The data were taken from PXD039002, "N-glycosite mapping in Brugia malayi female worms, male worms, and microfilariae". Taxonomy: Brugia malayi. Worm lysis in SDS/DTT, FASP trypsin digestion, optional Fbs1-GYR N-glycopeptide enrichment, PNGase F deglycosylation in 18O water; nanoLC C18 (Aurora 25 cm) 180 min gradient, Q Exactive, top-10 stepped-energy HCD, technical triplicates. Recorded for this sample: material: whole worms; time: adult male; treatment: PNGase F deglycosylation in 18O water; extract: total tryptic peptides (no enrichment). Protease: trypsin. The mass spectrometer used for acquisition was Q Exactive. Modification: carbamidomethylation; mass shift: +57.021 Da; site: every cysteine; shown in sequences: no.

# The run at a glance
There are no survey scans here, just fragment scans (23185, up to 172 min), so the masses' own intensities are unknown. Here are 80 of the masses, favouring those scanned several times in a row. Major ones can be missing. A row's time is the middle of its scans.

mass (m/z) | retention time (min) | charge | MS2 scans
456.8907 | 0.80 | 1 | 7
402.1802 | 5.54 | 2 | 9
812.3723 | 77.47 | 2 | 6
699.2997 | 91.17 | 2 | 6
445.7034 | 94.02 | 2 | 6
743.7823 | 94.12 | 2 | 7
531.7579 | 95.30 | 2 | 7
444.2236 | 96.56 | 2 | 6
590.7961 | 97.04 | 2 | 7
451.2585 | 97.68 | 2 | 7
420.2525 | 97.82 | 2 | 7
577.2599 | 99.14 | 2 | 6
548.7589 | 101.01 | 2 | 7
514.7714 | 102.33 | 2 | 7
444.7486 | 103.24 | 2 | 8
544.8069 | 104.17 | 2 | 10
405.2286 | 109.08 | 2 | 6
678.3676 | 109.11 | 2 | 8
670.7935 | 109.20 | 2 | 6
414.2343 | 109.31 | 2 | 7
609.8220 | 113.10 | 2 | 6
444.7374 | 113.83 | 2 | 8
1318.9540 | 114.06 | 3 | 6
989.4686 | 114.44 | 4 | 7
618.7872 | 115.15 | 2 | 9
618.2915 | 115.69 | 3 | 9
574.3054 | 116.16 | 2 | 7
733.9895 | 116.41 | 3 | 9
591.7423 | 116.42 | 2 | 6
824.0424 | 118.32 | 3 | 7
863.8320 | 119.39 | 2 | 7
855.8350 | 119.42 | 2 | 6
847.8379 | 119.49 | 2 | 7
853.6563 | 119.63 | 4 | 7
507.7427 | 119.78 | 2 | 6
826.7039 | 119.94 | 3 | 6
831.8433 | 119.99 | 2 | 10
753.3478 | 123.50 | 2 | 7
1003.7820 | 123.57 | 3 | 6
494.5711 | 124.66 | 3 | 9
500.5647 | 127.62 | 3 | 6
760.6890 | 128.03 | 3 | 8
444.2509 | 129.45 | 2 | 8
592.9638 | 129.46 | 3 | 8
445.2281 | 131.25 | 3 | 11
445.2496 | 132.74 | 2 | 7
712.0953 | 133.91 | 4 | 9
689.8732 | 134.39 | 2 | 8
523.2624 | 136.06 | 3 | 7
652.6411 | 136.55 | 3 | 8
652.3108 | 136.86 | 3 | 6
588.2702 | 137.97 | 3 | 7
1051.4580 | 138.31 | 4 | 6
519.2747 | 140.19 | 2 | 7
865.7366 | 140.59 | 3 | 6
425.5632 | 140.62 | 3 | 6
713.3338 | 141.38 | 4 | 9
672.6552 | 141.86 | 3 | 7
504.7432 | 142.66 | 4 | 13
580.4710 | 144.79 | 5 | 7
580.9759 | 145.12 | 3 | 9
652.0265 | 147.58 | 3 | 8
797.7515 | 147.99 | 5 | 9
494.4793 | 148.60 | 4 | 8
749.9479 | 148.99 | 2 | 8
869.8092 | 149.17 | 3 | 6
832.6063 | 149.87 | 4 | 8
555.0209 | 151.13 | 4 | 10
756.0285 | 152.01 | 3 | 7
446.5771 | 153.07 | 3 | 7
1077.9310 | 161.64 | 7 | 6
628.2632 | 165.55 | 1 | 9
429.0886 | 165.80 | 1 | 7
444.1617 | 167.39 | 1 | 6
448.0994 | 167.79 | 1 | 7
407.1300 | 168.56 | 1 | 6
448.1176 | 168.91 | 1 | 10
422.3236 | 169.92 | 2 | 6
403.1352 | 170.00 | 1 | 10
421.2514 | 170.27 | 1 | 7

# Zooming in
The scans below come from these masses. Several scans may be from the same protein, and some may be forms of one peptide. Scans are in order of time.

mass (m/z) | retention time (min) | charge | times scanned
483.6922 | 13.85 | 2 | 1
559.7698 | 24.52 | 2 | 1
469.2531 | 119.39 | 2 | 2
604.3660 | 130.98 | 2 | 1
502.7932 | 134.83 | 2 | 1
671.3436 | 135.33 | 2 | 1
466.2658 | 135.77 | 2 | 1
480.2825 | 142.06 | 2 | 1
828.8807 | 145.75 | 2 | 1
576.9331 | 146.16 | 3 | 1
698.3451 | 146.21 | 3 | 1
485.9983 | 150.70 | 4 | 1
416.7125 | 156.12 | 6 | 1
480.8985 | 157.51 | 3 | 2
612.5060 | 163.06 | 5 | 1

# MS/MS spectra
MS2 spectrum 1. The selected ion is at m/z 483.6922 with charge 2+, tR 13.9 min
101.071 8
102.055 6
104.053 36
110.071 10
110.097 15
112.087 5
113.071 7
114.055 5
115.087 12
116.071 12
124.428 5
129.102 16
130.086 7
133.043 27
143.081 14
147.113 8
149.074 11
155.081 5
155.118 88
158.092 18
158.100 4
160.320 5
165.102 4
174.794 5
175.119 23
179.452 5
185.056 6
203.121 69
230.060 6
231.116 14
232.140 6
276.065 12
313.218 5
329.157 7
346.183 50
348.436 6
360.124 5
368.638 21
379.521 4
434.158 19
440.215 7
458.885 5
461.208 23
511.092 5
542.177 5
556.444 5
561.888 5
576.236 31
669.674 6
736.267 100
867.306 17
Peak assignments:
- 175.119: y1
- 232.140: y2
- 346.183: y3
- 461.208: y4
- 576.236: y5
- 736.267: y6
- 368.638: y6(2+)
- 867.306: y7
- 434.158: y7(2+)
- 231.116: b2
- 158.092: y1-NH3
- 329.157: y3-NH3
- 360.124: y6-NH3(2+)
- 203.121: a2
- 276.065: internal CD
- 104.053: immonium M
- 112.087: immonium R-NH3
- 133.043: immonium C(cam)
First choice: VMCDDNGR, probability 0.99

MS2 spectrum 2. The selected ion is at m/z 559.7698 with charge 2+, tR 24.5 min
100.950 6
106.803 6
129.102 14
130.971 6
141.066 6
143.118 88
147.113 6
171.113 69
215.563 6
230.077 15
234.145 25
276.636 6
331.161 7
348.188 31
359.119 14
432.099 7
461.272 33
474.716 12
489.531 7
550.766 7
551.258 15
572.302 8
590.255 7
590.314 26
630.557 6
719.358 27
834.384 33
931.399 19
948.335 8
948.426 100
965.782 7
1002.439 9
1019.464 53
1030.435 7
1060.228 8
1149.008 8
Peak assignments:
- 147.113: y1
- 234.145: y2
- 348.188: y3
- 461.272: y4
- 590.314: y5
- 719.358: y6
- 834.384: y7
- 948.426: y8
- 474.716: y8(2+)
- 1019.464: y9
- 171.113: b2
- 129.102: y1-H2O
- 331.161: y3-NH3
- 572.302: y5-H2O
- 931.399: y8-NH3
- 1002.439: y9-NH3
- 143.118: a2
- 550.766: precursor-H2O(2+)
- 551.258: precursor-NH3(2+)
- 230.077: internal ND
- 359.119: internal NDE
First choice: VANDEELNSK, probability 0.99

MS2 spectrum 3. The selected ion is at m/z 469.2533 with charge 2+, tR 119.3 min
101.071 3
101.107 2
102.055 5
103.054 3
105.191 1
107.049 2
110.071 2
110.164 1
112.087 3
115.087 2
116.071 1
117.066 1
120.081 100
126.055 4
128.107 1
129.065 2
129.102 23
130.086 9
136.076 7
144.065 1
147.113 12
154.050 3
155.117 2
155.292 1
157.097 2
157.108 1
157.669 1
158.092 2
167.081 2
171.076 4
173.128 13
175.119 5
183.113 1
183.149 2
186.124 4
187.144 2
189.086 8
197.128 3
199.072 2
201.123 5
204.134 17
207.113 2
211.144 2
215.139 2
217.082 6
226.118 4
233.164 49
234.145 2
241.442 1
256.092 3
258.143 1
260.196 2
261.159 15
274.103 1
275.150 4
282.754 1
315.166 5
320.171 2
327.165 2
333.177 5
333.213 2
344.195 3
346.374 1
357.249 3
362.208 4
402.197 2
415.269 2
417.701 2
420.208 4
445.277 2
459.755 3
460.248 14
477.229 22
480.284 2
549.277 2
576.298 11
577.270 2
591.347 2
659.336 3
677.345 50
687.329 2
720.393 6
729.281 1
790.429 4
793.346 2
Peak assignments:
- 147.113: y1
- 204.134: y2
- 333.177: y3
- 420.208: y4
- 477.229: y5
- 576.298: y6
- 677.345: y7
- 790.429: y8
- 261.159: b2
- 362.208: b3
- 129.102: y1-H2O
- 130.086: y1-NH3
- 186.124: y2-H2O
- 315.166: y3-H2O
- 402.197: y4-H2O
- 659.336: y7-H2O
- 344.195: b3-H2O
- 233.164: a2
- 460.248: precursor-H2O(2+)
- 157.097: internal VG
- 173.128: internal TV-CO
- 183.113: internal TV-H2O
- 187.144: internal LT-CO
- 189.086: internal SE-CO
- 197.128: internal LT-H2O
- 199.072: internal SE-H2O
- 201.123: internal TV
- 215.139: internal LT
- 217.082: internal SE
- 256.092: internal GSE-H2O
- 258.143: internal TVG
- 274.103: internal GSE
- 101.107: immonium K
- 102.055: immonium E
- 120.081: immonium F
First choice: FLTVGSEGK, probability 0.99

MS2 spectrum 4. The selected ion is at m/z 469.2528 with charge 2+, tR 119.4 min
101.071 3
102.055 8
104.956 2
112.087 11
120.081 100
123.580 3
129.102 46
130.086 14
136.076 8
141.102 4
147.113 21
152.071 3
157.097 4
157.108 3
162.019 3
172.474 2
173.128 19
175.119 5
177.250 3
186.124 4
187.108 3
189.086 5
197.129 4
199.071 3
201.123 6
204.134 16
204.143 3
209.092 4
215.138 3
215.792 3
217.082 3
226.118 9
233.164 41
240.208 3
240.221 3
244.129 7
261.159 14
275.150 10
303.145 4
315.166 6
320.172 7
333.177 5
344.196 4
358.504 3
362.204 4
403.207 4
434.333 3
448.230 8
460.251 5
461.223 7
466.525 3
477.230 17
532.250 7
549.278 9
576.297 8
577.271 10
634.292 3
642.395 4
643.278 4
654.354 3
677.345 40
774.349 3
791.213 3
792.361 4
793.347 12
The same precursor as scan 3 and at about the same time. Shared peaks include that scan's b2, b3, y1, y2, y3, y5, y6 and y7.
Peak assignments:
- 147.113: y1
- 204.134: y2
- 333.177: y3
- 477.230: y5
- 576.297: y6
- 677.345: y7
- 261.159: b2
- 362.204: b3
- 129.102: y1-H2O
- 130.086: y1-NH3
- 186.124: y2-H2O
- 187.108: y2-NH3
- 315.166: y3-H2O
- 344.196: b3-H2O
- 233.164: a2
- 460.251: precursor-H2O(2+)
- 157.097: internal VG
- 173.128: internal TV-CO
- 189.086: internal SE-CO
- 197.129: internal LT-H2O
- 199.071: internal SE-H2O
- 201.123: internal TV
- 215.138: internal LT
- 217.082: internal SE
- 226.118: internal VGS-H2O
- 244.129: internal VGS
- 102.055: immonium E
- 120.081: immonium F
First choice: FLTVGSEGK, probability 0.99

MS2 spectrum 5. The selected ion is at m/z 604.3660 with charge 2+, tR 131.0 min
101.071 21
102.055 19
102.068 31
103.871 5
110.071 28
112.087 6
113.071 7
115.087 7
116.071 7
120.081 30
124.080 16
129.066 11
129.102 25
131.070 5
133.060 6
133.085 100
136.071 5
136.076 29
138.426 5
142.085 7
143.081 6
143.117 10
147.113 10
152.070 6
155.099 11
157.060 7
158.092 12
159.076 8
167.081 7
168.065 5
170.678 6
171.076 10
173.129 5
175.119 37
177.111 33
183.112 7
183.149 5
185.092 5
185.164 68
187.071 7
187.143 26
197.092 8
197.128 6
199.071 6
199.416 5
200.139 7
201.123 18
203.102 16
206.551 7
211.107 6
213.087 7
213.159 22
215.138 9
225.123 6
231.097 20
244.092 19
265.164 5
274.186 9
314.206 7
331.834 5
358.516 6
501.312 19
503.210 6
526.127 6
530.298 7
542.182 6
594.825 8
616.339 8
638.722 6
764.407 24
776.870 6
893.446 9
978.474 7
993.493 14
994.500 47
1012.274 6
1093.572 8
Peak assignments: none
First choice: unknown

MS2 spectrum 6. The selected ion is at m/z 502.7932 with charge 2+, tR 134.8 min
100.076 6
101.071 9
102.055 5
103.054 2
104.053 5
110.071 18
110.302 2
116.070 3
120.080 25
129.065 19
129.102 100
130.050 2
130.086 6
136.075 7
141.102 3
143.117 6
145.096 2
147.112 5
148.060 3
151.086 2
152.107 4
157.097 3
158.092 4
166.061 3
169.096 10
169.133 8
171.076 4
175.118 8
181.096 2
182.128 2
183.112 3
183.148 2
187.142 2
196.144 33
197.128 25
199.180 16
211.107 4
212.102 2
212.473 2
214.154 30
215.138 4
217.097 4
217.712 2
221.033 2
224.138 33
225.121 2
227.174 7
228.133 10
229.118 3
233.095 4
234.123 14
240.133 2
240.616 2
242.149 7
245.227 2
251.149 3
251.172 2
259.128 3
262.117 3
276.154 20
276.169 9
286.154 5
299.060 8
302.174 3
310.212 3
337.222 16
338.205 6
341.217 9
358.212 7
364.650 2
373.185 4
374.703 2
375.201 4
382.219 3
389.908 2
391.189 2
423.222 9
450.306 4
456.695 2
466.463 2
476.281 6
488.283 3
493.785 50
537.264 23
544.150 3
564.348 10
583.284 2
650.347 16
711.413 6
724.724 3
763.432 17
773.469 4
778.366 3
Peak assignments:
- 148.060: y1
- 276.154: y2
- 423.222: y3
- 537.264: y4
- 650.347: y5
- 763.432: y6
- 382.219: y6(2+)
- 242.149: b2
- 130.050: y1-H2O
- 259.128: y2-NH3
- 224.138: b2-H2O
- 225.121: b2-NH3
- 337.222: b3-H2O
- 338.205: b3-NH3
- 450.306: b4-H2O
- 564.348: b5-H2O
- 711.413: b6-H2O
- 101.071: a1
- 214.154: a2
- 493.785: precursor-H2O(2+)
- 341.217: internal IIN
- 375.201: internal INF
- 488.283: internal IINF
- 102.055: immonium E
- 120.080: immonium F
First choice: QIIINFKE, probability 0.99

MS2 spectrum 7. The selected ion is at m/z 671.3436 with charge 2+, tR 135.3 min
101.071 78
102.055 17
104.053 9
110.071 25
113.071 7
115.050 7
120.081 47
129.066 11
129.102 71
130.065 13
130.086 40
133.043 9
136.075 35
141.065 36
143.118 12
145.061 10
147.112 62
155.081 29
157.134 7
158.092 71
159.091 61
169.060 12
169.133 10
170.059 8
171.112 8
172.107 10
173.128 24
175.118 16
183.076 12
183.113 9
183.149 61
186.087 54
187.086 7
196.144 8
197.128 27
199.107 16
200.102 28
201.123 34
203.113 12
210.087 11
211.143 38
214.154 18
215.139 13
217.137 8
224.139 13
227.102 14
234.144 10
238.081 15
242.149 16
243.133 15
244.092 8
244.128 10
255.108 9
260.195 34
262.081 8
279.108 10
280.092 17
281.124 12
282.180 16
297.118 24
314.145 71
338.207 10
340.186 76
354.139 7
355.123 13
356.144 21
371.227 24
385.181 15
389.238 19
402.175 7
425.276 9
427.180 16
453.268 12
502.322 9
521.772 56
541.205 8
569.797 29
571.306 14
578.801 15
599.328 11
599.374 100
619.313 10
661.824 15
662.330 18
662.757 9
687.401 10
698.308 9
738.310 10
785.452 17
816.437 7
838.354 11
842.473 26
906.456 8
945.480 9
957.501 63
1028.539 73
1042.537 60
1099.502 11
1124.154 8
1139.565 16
Peak assignments:
- 147.112: y1
- 260.195: y2
- 389.238: y3
- 502.322: y4
- 599.374: y5
- 785.452: y6
- 842.473: y7
- 957.501: y8
- 1028.539: y9
- 578.801: y10(2+)
- 186.087: b2
- 314.145: b3
- 385.181: b4
- 129.102: y1-H2O
- 130.086: y1-NH3
- 371.227: y3-H2O
- 1139.565: y10-NH3
- 569.797: y10-H2O(2+)
- 169.060: b2-NH3
- 297.118: b3-NH3
- 158.092: a2
- 662.330: precursor-H2O(2+)
- 244.092: internal AN[Deamidated]G
- 340.186: internal PLE
- 453.268: internal PLEI
- 101.071: immonium Q
- 102.055: immonium E
- 159.091: immonium W
First choice: NAQAN[Deamidated]GWPLEIK, probability 0.99

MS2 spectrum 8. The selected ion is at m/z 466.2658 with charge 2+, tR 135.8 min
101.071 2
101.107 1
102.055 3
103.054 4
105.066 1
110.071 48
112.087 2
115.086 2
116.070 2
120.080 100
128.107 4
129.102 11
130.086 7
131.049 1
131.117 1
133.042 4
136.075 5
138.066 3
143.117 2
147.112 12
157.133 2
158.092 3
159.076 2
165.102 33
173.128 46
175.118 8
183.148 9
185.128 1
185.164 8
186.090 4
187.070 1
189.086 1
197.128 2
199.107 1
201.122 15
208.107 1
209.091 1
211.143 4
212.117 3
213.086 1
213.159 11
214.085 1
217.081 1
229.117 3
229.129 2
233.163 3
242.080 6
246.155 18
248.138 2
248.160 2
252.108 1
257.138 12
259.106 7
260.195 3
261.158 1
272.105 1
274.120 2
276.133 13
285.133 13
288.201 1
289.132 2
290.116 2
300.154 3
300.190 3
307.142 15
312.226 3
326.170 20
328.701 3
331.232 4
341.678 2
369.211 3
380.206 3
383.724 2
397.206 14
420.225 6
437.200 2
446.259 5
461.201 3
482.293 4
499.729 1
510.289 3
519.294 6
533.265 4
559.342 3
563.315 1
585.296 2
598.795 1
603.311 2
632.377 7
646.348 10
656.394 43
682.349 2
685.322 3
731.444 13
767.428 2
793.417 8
Peak assignments:
- 147.112: y1
- 260.195: y2
- 331.232: y3
- 446.259: y4
- 559.342: y5
- 656.394: y6
- 328.701: y6(2+)
- 276.133: b2
- 129.102: y1-H2O
- 130.086: y1-NH3
- 767.428: y7-NH3
- 383.724: y7-H2O(2+)
- 259.106: b2-NH3
- 248.138: a2
- 300.154: internal LDA
- 326.170: internal PLD
- 397.206: internal PLDA
- 510.289: internal PLDAL
- 101.071: immonium Q
- 101.107: immonium K
- 120.080: immonium F
First choice: FQPLDALK, probability 0.95
Probably co-isolated: HFIATDAR [z=2] - y1 175.118, y2 246.155, b2 285.133, y5 533.265, y6 646.348, b6 685.322, y7 793.417

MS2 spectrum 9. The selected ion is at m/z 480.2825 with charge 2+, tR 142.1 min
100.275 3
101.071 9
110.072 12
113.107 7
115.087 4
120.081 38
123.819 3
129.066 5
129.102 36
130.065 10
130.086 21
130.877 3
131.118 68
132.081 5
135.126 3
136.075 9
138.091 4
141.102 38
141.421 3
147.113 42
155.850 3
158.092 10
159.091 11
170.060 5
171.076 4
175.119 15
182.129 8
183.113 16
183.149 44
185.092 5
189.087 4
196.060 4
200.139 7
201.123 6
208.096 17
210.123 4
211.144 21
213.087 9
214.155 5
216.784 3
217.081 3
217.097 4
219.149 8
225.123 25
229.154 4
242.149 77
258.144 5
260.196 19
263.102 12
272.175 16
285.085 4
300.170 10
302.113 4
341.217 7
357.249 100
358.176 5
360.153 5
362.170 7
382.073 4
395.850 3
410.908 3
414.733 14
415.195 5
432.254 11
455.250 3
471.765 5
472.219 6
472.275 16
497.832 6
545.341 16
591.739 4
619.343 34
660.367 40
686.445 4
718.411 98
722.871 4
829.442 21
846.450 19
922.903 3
Peak assignments:
- 147.113: y1
- 260.196: y2
- 357.249: y3
- 472.275: y4
- 619.343: y5
- 718.411: y6
- 242.149: b2
- 341.217: b3
- 129.102: y1-H2O
- 130.086: y1-NH3
- 455.250: y4-NH3
- 829.442: y7-NH3
- 414.733: y7-H2O(2+)
- 225.123: b2-NH3
- 214.155: a2
- 471.765: precursor-NH3(2+)
- 183.149: internal PL-CO
- 185.092: internal DP-CO
- 211.144: internal PL
- 213.087: internal DP
- 263.102: internal FD
- 360.153: internal FDP
- 362.170: internal VFD
- 101.071: immonium Q
- 120.081: immonium F
First choice: LQVFDPLK, probability 0.99

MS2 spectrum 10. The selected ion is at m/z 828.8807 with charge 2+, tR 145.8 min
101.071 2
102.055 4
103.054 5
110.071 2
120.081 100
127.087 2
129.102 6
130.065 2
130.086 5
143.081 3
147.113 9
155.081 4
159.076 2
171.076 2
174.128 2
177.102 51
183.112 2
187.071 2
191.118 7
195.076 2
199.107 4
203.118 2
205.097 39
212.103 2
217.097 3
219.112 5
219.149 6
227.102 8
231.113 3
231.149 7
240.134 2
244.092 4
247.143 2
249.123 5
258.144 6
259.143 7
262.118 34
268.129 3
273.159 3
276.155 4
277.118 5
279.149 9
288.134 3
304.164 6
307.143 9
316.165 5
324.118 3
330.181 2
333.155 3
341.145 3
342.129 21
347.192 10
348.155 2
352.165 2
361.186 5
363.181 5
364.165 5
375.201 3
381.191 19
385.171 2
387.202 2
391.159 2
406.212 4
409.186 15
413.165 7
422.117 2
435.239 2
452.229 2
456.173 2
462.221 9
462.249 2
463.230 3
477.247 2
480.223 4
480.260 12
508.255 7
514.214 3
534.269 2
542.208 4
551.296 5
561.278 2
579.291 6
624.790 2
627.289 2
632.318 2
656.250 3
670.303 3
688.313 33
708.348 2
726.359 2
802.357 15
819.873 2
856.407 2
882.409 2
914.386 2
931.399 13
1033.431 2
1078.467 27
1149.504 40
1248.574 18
Peak assignments:
- 147.113: y1
- 276.155: y2
- 347.192: y3
- 462.221: y4
- 688.313: y6
- 802.357: y7
- 931.399: y8
- 1078.467: y9
- 1149.504: y10
- 1248.574: y11
- 624.790: y11(2+)
- 205.097: b2
- 262.118: b3
- 409.186: b4
- 508.255: b5
- 579.291: b6
- 726.359: b7
- 129.102: y1-H2O
- 130.086: y1-NH3
- 258.144: y2-H2O
- 670.303: y6-H2O
- 561.278: b6-H2O
- 708.348: b7-H2O
- 177.102: a2
- 381.191: a4
- 480.260: a5
- 551.296: a6
- 819.873: precursor-H2O(2+)
- 159.076: internal DA-CO
- 187.071: internal DA
- 191.118: internal AF-CO
- 199.107: internal PE-CO
- 212.103: internal NP
- 219.112: internal AF
- 219.149: internal FV-CO
- 227.102: internal PE
- 244.092: internal EN
- 247.143: internal FV
- 249.123: internal FE-CO
- 277.118: internal FE
- 304.164: internal GFV
- 324.118: internal PED-H2O
- 341.145: internal ENP
- 342.129: internal PED
- 348.155: internal AFE
- 352.165: internal FGF
- 375.201: internal GFVA
- 391.159: internal FEN
- 413.165: internal PEDA
- 456.173: internal NPED
- 542.208: internal PEDAE
- 102.055: immonium E
- 120.081: immonium F
First choice: GFGFVAFENPEDAEK, probability 0.99

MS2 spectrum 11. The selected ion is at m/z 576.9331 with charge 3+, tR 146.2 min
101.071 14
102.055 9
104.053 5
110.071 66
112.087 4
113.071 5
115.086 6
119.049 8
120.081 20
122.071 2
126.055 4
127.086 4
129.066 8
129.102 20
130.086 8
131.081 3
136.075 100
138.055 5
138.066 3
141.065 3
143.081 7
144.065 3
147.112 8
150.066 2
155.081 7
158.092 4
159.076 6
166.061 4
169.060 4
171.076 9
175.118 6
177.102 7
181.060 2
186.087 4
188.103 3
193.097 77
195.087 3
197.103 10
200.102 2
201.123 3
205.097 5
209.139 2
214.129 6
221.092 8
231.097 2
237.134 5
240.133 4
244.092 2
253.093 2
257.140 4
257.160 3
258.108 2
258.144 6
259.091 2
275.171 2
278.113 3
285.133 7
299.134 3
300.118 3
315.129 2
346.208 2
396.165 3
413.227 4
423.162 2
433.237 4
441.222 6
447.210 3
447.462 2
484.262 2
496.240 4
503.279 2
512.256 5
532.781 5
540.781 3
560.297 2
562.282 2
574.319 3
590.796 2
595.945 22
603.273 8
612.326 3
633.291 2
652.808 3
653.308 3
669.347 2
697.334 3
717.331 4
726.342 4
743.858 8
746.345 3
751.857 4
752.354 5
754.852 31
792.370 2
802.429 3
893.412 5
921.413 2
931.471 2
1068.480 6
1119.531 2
Peak assignments:
- 147.112: y1
- 275.171: y2
- 346.208: y3
- 433.237: y4
- 562.282: y5
- 792.370: y7
- 921.413: y8
- 1068.480: y9
- 603.273: y10(2+)
- 652.808: y11(2+)
- 726.342: y12(2+)
- 754.852: y13(2+)
- 221.092: b2
- 278.113: b3
- 129.102: y1-H2O
- 130.086: y1-NH3
- 257.160: y2-H2O
- 258.144: y2-NH3
- 717.331: y12-H2O(2+)
- 746.345: y13-NH3(2+)
- 193.097: a2
- 131.081: internal SA-CO
- 141.065: internal SA-H2O
- 159.076: internal SA
- 177.102: internal GF-CO
- 200.102: internal AQ
- 205.097: internal GF
- 209.139: internal VH-CO
- 231.097: internal ET
- 237.134: internal VH
- 257.140: internal HF-CO
- 259.091: internal EE
- 285.133: internal HF
- 441.222: internal GFVH
- 101.071: immonium Q
- 102.055: immonium E
- 110.071: immonium H
- 120.081: immonium F
- 136.075: immonium Y
- 653.308: y11(2+) M+1
First choice: GYGFVHFETEESAQK, probability 0.99

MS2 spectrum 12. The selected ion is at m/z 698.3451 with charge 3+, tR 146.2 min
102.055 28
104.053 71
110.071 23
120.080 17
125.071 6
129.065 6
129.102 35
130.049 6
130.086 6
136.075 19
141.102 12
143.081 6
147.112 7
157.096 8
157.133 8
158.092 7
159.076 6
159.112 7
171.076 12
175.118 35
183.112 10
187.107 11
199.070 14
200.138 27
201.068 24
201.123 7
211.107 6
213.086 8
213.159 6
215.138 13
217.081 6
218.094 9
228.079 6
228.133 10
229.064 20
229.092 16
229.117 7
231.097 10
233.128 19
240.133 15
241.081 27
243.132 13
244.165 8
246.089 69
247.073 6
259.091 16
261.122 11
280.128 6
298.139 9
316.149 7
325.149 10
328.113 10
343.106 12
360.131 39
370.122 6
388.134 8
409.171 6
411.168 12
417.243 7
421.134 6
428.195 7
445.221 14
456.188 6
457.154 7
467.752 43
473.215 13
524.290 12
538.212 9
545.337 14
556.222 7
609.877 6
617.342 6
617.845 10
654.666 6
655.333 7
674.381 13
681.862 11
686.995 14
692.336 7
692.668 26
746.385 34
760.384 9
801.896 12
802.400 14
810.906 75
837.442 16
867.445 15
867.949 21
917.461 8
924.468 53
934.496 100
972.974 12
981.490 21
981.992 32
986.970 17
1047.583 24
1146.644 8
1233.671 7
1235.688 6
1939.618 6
Peak assignments:
- 175.118: y1
- 417.243: y3
- 545.337: y4
- 674.381: y5
- 837.442: y6
- 934.496: y7
- 467.752: y7(2+)
- 1047.583: y8
- 524.290: y8(2+)
- 1146.644: y9
- 1233.671: y10
- 617.342: y10(2+)
- 681.862: y11(2+)
- 746.385: y12(2+)
- 810.906: y13(2+)
- 867.445: y14(2+)
- 924.468: y15(2+)
- 981.490: y16(2+)
- 654.666: y16(3+)
- 246.089: b2
- 360.131: b3
- 473.215: b4
- 158.092: y1-NH3
- 917.461: y7-NH3
- 801.896: y13-H2O(2+)
- 972.974: y16-NH3(2+)
- 228.079: b2-H2O
- 229.064: b2-NH3
- 343.106: b3-NH3
- 456.188: b4-NH3
- 218.094: a2
- 445.221: a4
- 692.336: precursor-H2O(3+)
- 692.668: precursor-NH3(3+)
- 159.112: internal SV-CO
- 187.107: internal SV
- 199.070: internal ES-H2O
- 200.138: internal NI-CO
- 213.159: internal VL
- 215.138: internal IE-CO
- 217.081: internal ES
- 228.133: internal NI
- 229.092: internal NN
- 231.097: internal EE-CO
- 233.128: internal PY-CO
- 241.081: internal EE-H2O
- 243.132: internal IE
- 259.091: internal EE
- 261.122: internal PY
- 298.139: internal ESV-H2O
- 316.149: internal ESV
- 370.122: internal EEE-H2O
- 388.134: internal EEE
- 760.384: internal PYEKLE
- 102.055: immonium E
- 104.053: immonium M
- 136.075: immonium Y
- 802.400: y13-H2O(2+) M+1
- 867.949: y14(2+) M+1
- 981.992: y16(2+) M+1
First choice: MNNIEEESVLPYEKLER, probability 0.99

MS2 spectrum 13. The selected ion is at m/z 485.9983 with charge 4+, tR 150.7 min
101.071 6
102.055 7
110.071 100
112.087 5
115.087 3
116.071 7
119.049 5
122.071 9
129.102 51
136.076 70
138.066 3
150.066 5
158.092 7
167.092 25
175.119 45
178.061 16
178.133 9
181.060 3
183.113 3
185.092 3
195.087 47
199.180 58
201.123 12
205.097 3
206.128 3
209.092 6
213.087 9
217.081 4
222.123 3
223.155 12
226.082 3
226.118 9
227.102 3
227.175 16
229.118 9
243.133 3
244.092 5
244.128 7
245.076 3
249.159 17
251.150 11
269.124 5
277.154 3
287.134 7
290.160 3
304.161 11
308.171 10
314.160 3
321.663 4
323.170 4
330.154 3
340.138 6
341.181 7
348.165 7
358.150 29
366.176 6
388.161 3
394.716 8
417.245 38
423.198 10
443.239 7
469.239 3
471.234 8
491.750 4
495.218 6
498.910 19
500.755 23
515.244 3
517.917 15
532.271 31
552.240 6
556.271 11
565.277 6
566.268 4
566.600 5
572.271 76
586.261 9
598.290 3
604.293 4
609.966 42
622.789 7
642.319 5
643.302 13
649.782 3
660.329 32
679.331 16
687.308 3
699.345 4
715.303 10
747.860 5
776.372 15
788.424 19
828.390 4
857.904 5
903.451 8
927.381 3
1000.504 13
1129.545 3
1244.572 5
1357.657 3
Peak assignments:
- 175.119: y1
- 304.161: y2
- 417.245: y3
- 532.271: y4
- 660.329: y5
- 788.424: y6
- 394.716: y6(2+)
- 903.451: y7
- 1000.504: y8
- 500.755: y8(2+)
- 1129.545: y9
- 565.277: y9(2+)
- 1244.572: y10
- 622.789: y10(2+)
- 1357.657: y11
- 679.331: y11(2+)
- 747.860: y12(2+)
- 498.910: y12(3+)
- 776.372: y13(2+)
- 517.917: y13(3+)
- 857.904: y14(2+)
- 572.271: y14(3+)
- 609.966: y15(3+)
- 227.175: b2
- 471.234: b8(2+)
- 158.092: y1-NH3
- 287.134: y2-NH3
- 515.244: y4-NH3
- 642.319: y5-H2O
- 643.302: y5-NH3
- 321.663: y5-H2O(2+)
- 491.750: y8-H2O(2+)
- 556.271: y9-H2O(2+)
- 199.180: a2
- 167.092: internal GH-CO
- 185.092: internal PD-CO
- 195.087: internal GH
- 201.123: internal LD-CO
- 209.092: internal EP-H2O
- 213.087: internal PD
- 217.081: internal DE-CO
- 223.155: internal HL-CO
- 227.102: internal EP
- 229.118: internal LD
- 243.133: internal IE
- 244.092: internal QD
- 244.128: internal DK
- 245.076: internal DE
- 249.159: internal LY-CO
- 251.150: internal HL
- 277.154: internal LY
- 308.171: internal GHL
- 341.181: internal PDK
- 358.150: internal YGH
- 366.176: internal HLD
- 423.198: internal GHLD
- 469.239: internal PDKQ
- 495.218: internal HLDE
- 101.071: immonium Q
- 102.055: immonium E
- 110.071: immonium H
- 112.087: immonium R-NH3
- 136.076: immonium Y
First choice: ILYGHLDEPDKQDIER, probability 0.99

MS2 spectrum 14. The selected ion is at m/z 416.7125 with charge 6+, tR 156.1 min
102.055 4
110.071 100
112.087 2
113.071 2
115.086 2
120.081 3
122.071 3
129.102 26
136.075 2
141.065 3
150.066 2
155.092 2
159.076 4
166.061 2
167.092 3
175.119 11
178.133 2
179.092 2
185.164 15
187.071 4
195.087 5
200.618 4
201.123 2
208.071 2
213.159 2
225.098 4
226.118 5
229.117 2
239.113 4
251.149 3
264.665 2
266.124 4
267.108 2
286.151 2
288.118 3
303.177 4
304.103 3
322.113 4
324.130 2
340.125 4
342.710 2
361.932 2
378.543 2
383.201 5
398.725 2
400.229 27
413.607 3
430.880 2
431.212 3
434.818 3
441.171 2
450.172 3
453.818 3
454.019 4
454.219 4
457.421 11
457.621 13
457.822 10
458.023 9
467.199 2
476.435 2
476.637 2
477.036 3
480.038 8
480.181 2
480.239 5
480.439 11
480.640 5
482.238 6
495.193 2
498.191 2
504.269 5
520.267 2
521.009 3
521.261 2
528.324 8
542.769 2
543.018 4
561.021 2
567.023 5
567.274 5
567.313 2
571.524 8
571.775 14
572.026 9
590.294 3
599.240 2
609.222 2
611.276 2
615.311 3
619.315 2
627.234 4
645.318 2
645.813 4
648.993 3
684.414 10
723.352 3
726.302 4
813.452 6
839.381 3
Peak assignments: none
First choice: no peptide assigned

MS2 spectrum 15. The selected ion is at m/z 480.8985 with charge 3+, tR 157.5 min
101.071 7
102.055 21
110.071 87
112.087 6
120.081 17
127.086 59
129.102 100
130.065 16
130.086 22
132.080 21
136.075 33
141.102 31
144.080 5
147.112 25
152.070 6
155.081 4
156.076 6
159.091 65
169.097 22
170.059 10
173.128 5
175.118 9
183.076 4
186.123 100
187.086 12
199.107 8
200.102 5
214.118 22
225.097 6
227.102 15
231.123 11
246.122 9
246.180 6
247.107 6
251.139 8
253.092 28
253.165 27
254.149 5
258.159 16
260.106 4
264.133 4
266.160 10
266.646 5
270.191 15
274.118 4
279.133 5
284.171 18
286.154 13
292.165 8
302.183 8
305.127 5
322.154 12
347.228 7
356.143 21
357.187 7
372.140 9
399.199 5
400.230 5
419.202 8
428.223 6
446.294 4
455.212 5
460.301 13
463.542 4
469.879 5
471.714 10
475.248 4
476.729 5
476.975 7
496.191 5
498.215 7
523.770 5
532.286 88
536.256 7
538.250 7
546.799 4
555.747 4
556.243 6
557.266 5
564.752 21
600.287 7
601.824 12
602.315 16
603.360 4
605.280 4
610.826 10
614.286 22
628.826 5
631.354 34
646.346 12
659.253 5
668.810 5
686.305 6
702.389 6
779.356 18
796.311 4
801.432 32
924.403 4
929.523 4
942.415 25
Peak assignments:
- 147.112: y1
- 284.171: y2
- 399.199: y3
- 200.102: y3(2+)
- 536.256: y4
- 779.356: y6
- 942.415: y7
- 471.714: y7(2+)
- 564.752: y8(2+)
- 614.286: y9(2+)
- 214.118: b2
- 129.102: y1-H2O
- 130.086: y1-NH3
- 266.160: y2-H2O
- 924.403: y7-H2O
- 555.747: y8-H2O(2+)
- 556.243: y8-NH3(2+)
- 605.280: y9-H2O(2+)
- 186.123: a2
- 496.191: internal GWHD
- 110.071: immonium H
- 136.075: immonium Y
- 159.091: immonium W
First choice: NVVWYGWHDHK, probability 0.99
Probably co-isolated: LRFDVAQYKPEEVTVK [z=4] - y2 246.180, b2 270.191, y3 347.228, y4 446.294, b4 532.286, b5 631.354, b6 702.389, y7 801.432, y8 929.523

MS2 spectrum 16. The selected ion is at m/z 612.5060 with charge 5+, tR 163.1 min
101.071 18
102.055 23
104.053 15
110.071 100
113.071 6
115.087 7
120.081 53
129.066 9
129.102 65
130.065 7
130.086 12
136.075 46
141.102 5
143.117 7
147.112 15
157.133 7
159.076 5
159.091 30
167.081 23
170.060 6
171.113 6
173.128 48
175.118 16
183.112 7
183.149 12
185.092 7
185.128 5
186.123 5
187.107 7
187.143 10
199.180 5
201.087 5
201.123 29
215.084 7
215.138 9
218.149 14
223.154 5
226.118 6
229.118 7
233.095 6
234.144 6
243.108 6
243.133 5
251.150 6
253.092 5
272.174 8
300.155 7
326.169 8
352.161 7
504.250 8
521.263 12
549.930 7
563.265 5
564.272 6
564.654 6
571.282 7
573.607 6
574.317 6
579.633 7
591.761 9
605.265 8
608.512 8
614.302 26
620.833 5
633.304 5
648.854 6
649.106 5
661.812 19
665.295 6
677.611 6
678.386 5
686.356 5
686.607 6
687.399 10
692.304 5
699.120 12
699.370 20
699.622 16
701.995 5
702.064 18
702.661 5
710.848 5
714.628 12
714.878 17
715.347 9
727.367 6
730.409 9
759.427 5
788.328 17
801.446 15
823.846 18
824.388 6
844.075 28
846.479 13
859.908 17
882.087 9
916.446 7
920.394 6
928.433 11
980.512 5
Peak assignments:
- 147.112: y1
- 218.149: y2
- 571.282: y5
- 928.433: y8
- 521.263: y9(2+)
- 614.302: y10(2+)
- 579.633: y15(3+)
- 352.161: b3
- 605.265: b10(2+)
- 661.812: b11(2+)
- 824.388: b14(2+)
- 549.930: b14(3+)
- 859.908: b15(2+)
- 573.607: b15(3+)
- 916.446: b16(2+)
- 129.102: y1-H2O
- 130.086: y1-NH3
- 201.123: y2-NH3
- 187.107: a2
- 300.155: internal LDA
- 326.169: internal DIP
- 102.055: immonium E
- 110.071: immonium H
- 120.081: immonium F
- 159.091: immonium W
First choice: DVHTNFDKHDIPLDAIWLDIEHTDAK, probability 0.90

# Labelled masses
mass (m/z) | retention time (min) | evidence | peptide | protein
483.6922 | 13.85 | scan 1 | VMCDDNGR | bma-pab-2.2
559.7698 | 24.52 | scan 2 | VANDEELNSK | bma-pab-2.2
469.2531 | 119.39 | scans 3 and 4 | FLTVGSEGK | V-type proton ATPase subunit S1/VOA1 transmembrane domain-containing protein (A0A7I4KPX4)
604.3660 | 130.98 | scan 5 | unknown | -
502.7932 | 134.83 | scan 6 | QIIINFKE | V-type proton ATPase subunit S1/VOA1 transmembrane domain-containing protein (A0A7I4KPX4)
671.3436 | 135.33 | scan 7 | NAQAN[Deamidated]GWPLEIK | bma-aco-2.5
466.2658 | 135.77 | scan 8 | FQPLDALK | bma-aagr-4
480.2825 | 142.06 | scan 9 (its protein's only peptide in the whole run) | LQVFDPLK | Bma-moag-4 (rests on one peptide)
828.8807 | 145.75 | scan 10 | GFGFVAFENPEDAEK | bma-pab-2.2
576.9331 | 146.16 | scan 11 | GYGFVHFETEESAQK | bma-pab-2.2
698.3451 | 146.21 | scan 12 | MNNIEEESVLPYEKLER | bma-aco-2.5
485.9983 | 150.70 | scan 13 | ILYGHLDEPDKQDIER | bma-aco-2.5
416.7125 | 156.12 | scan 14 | unknown | -
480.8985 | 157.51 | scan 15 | NVVWYGWHDHK | bma-aagr-4
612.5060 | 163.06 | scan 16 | DVHTNFDKHDIPLDAIWLDIEHTDAK | bma-aagr-4

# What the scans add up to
- Scans 1, 2, 10 and 11: 4 peptides of Polyadenylate-binding protein (bma-pab-2.2, A0A0K0JX02). These scans cover residues 137-161, 240-254 and 335-342 of its 651 residues.
- Scans 3, 4 and 6: 2 peptides of V-type proton ATPase subunit S1/VOA1 transmembrane domain-containing protein (A0A7I4KPX4). These scans cover residues 206-214 and 411-418 of its 418 residues.
- Scans 7, 12 and 13: 3 peptides of Aconitate hydratase, mitochondrial (bma-aco-2.5, A0A0J9Y9D6). These scans cover residues 33-49, 68-83 and 366-377 of its 774 residues.
- Scans 8, 15 and 16: 3 peptides of BMA-AAGR-4 (bma-aagr-4, A0A0H5S6I5). These scans cover residues 139-146, 409-434 and 772-782 of its 968 residues.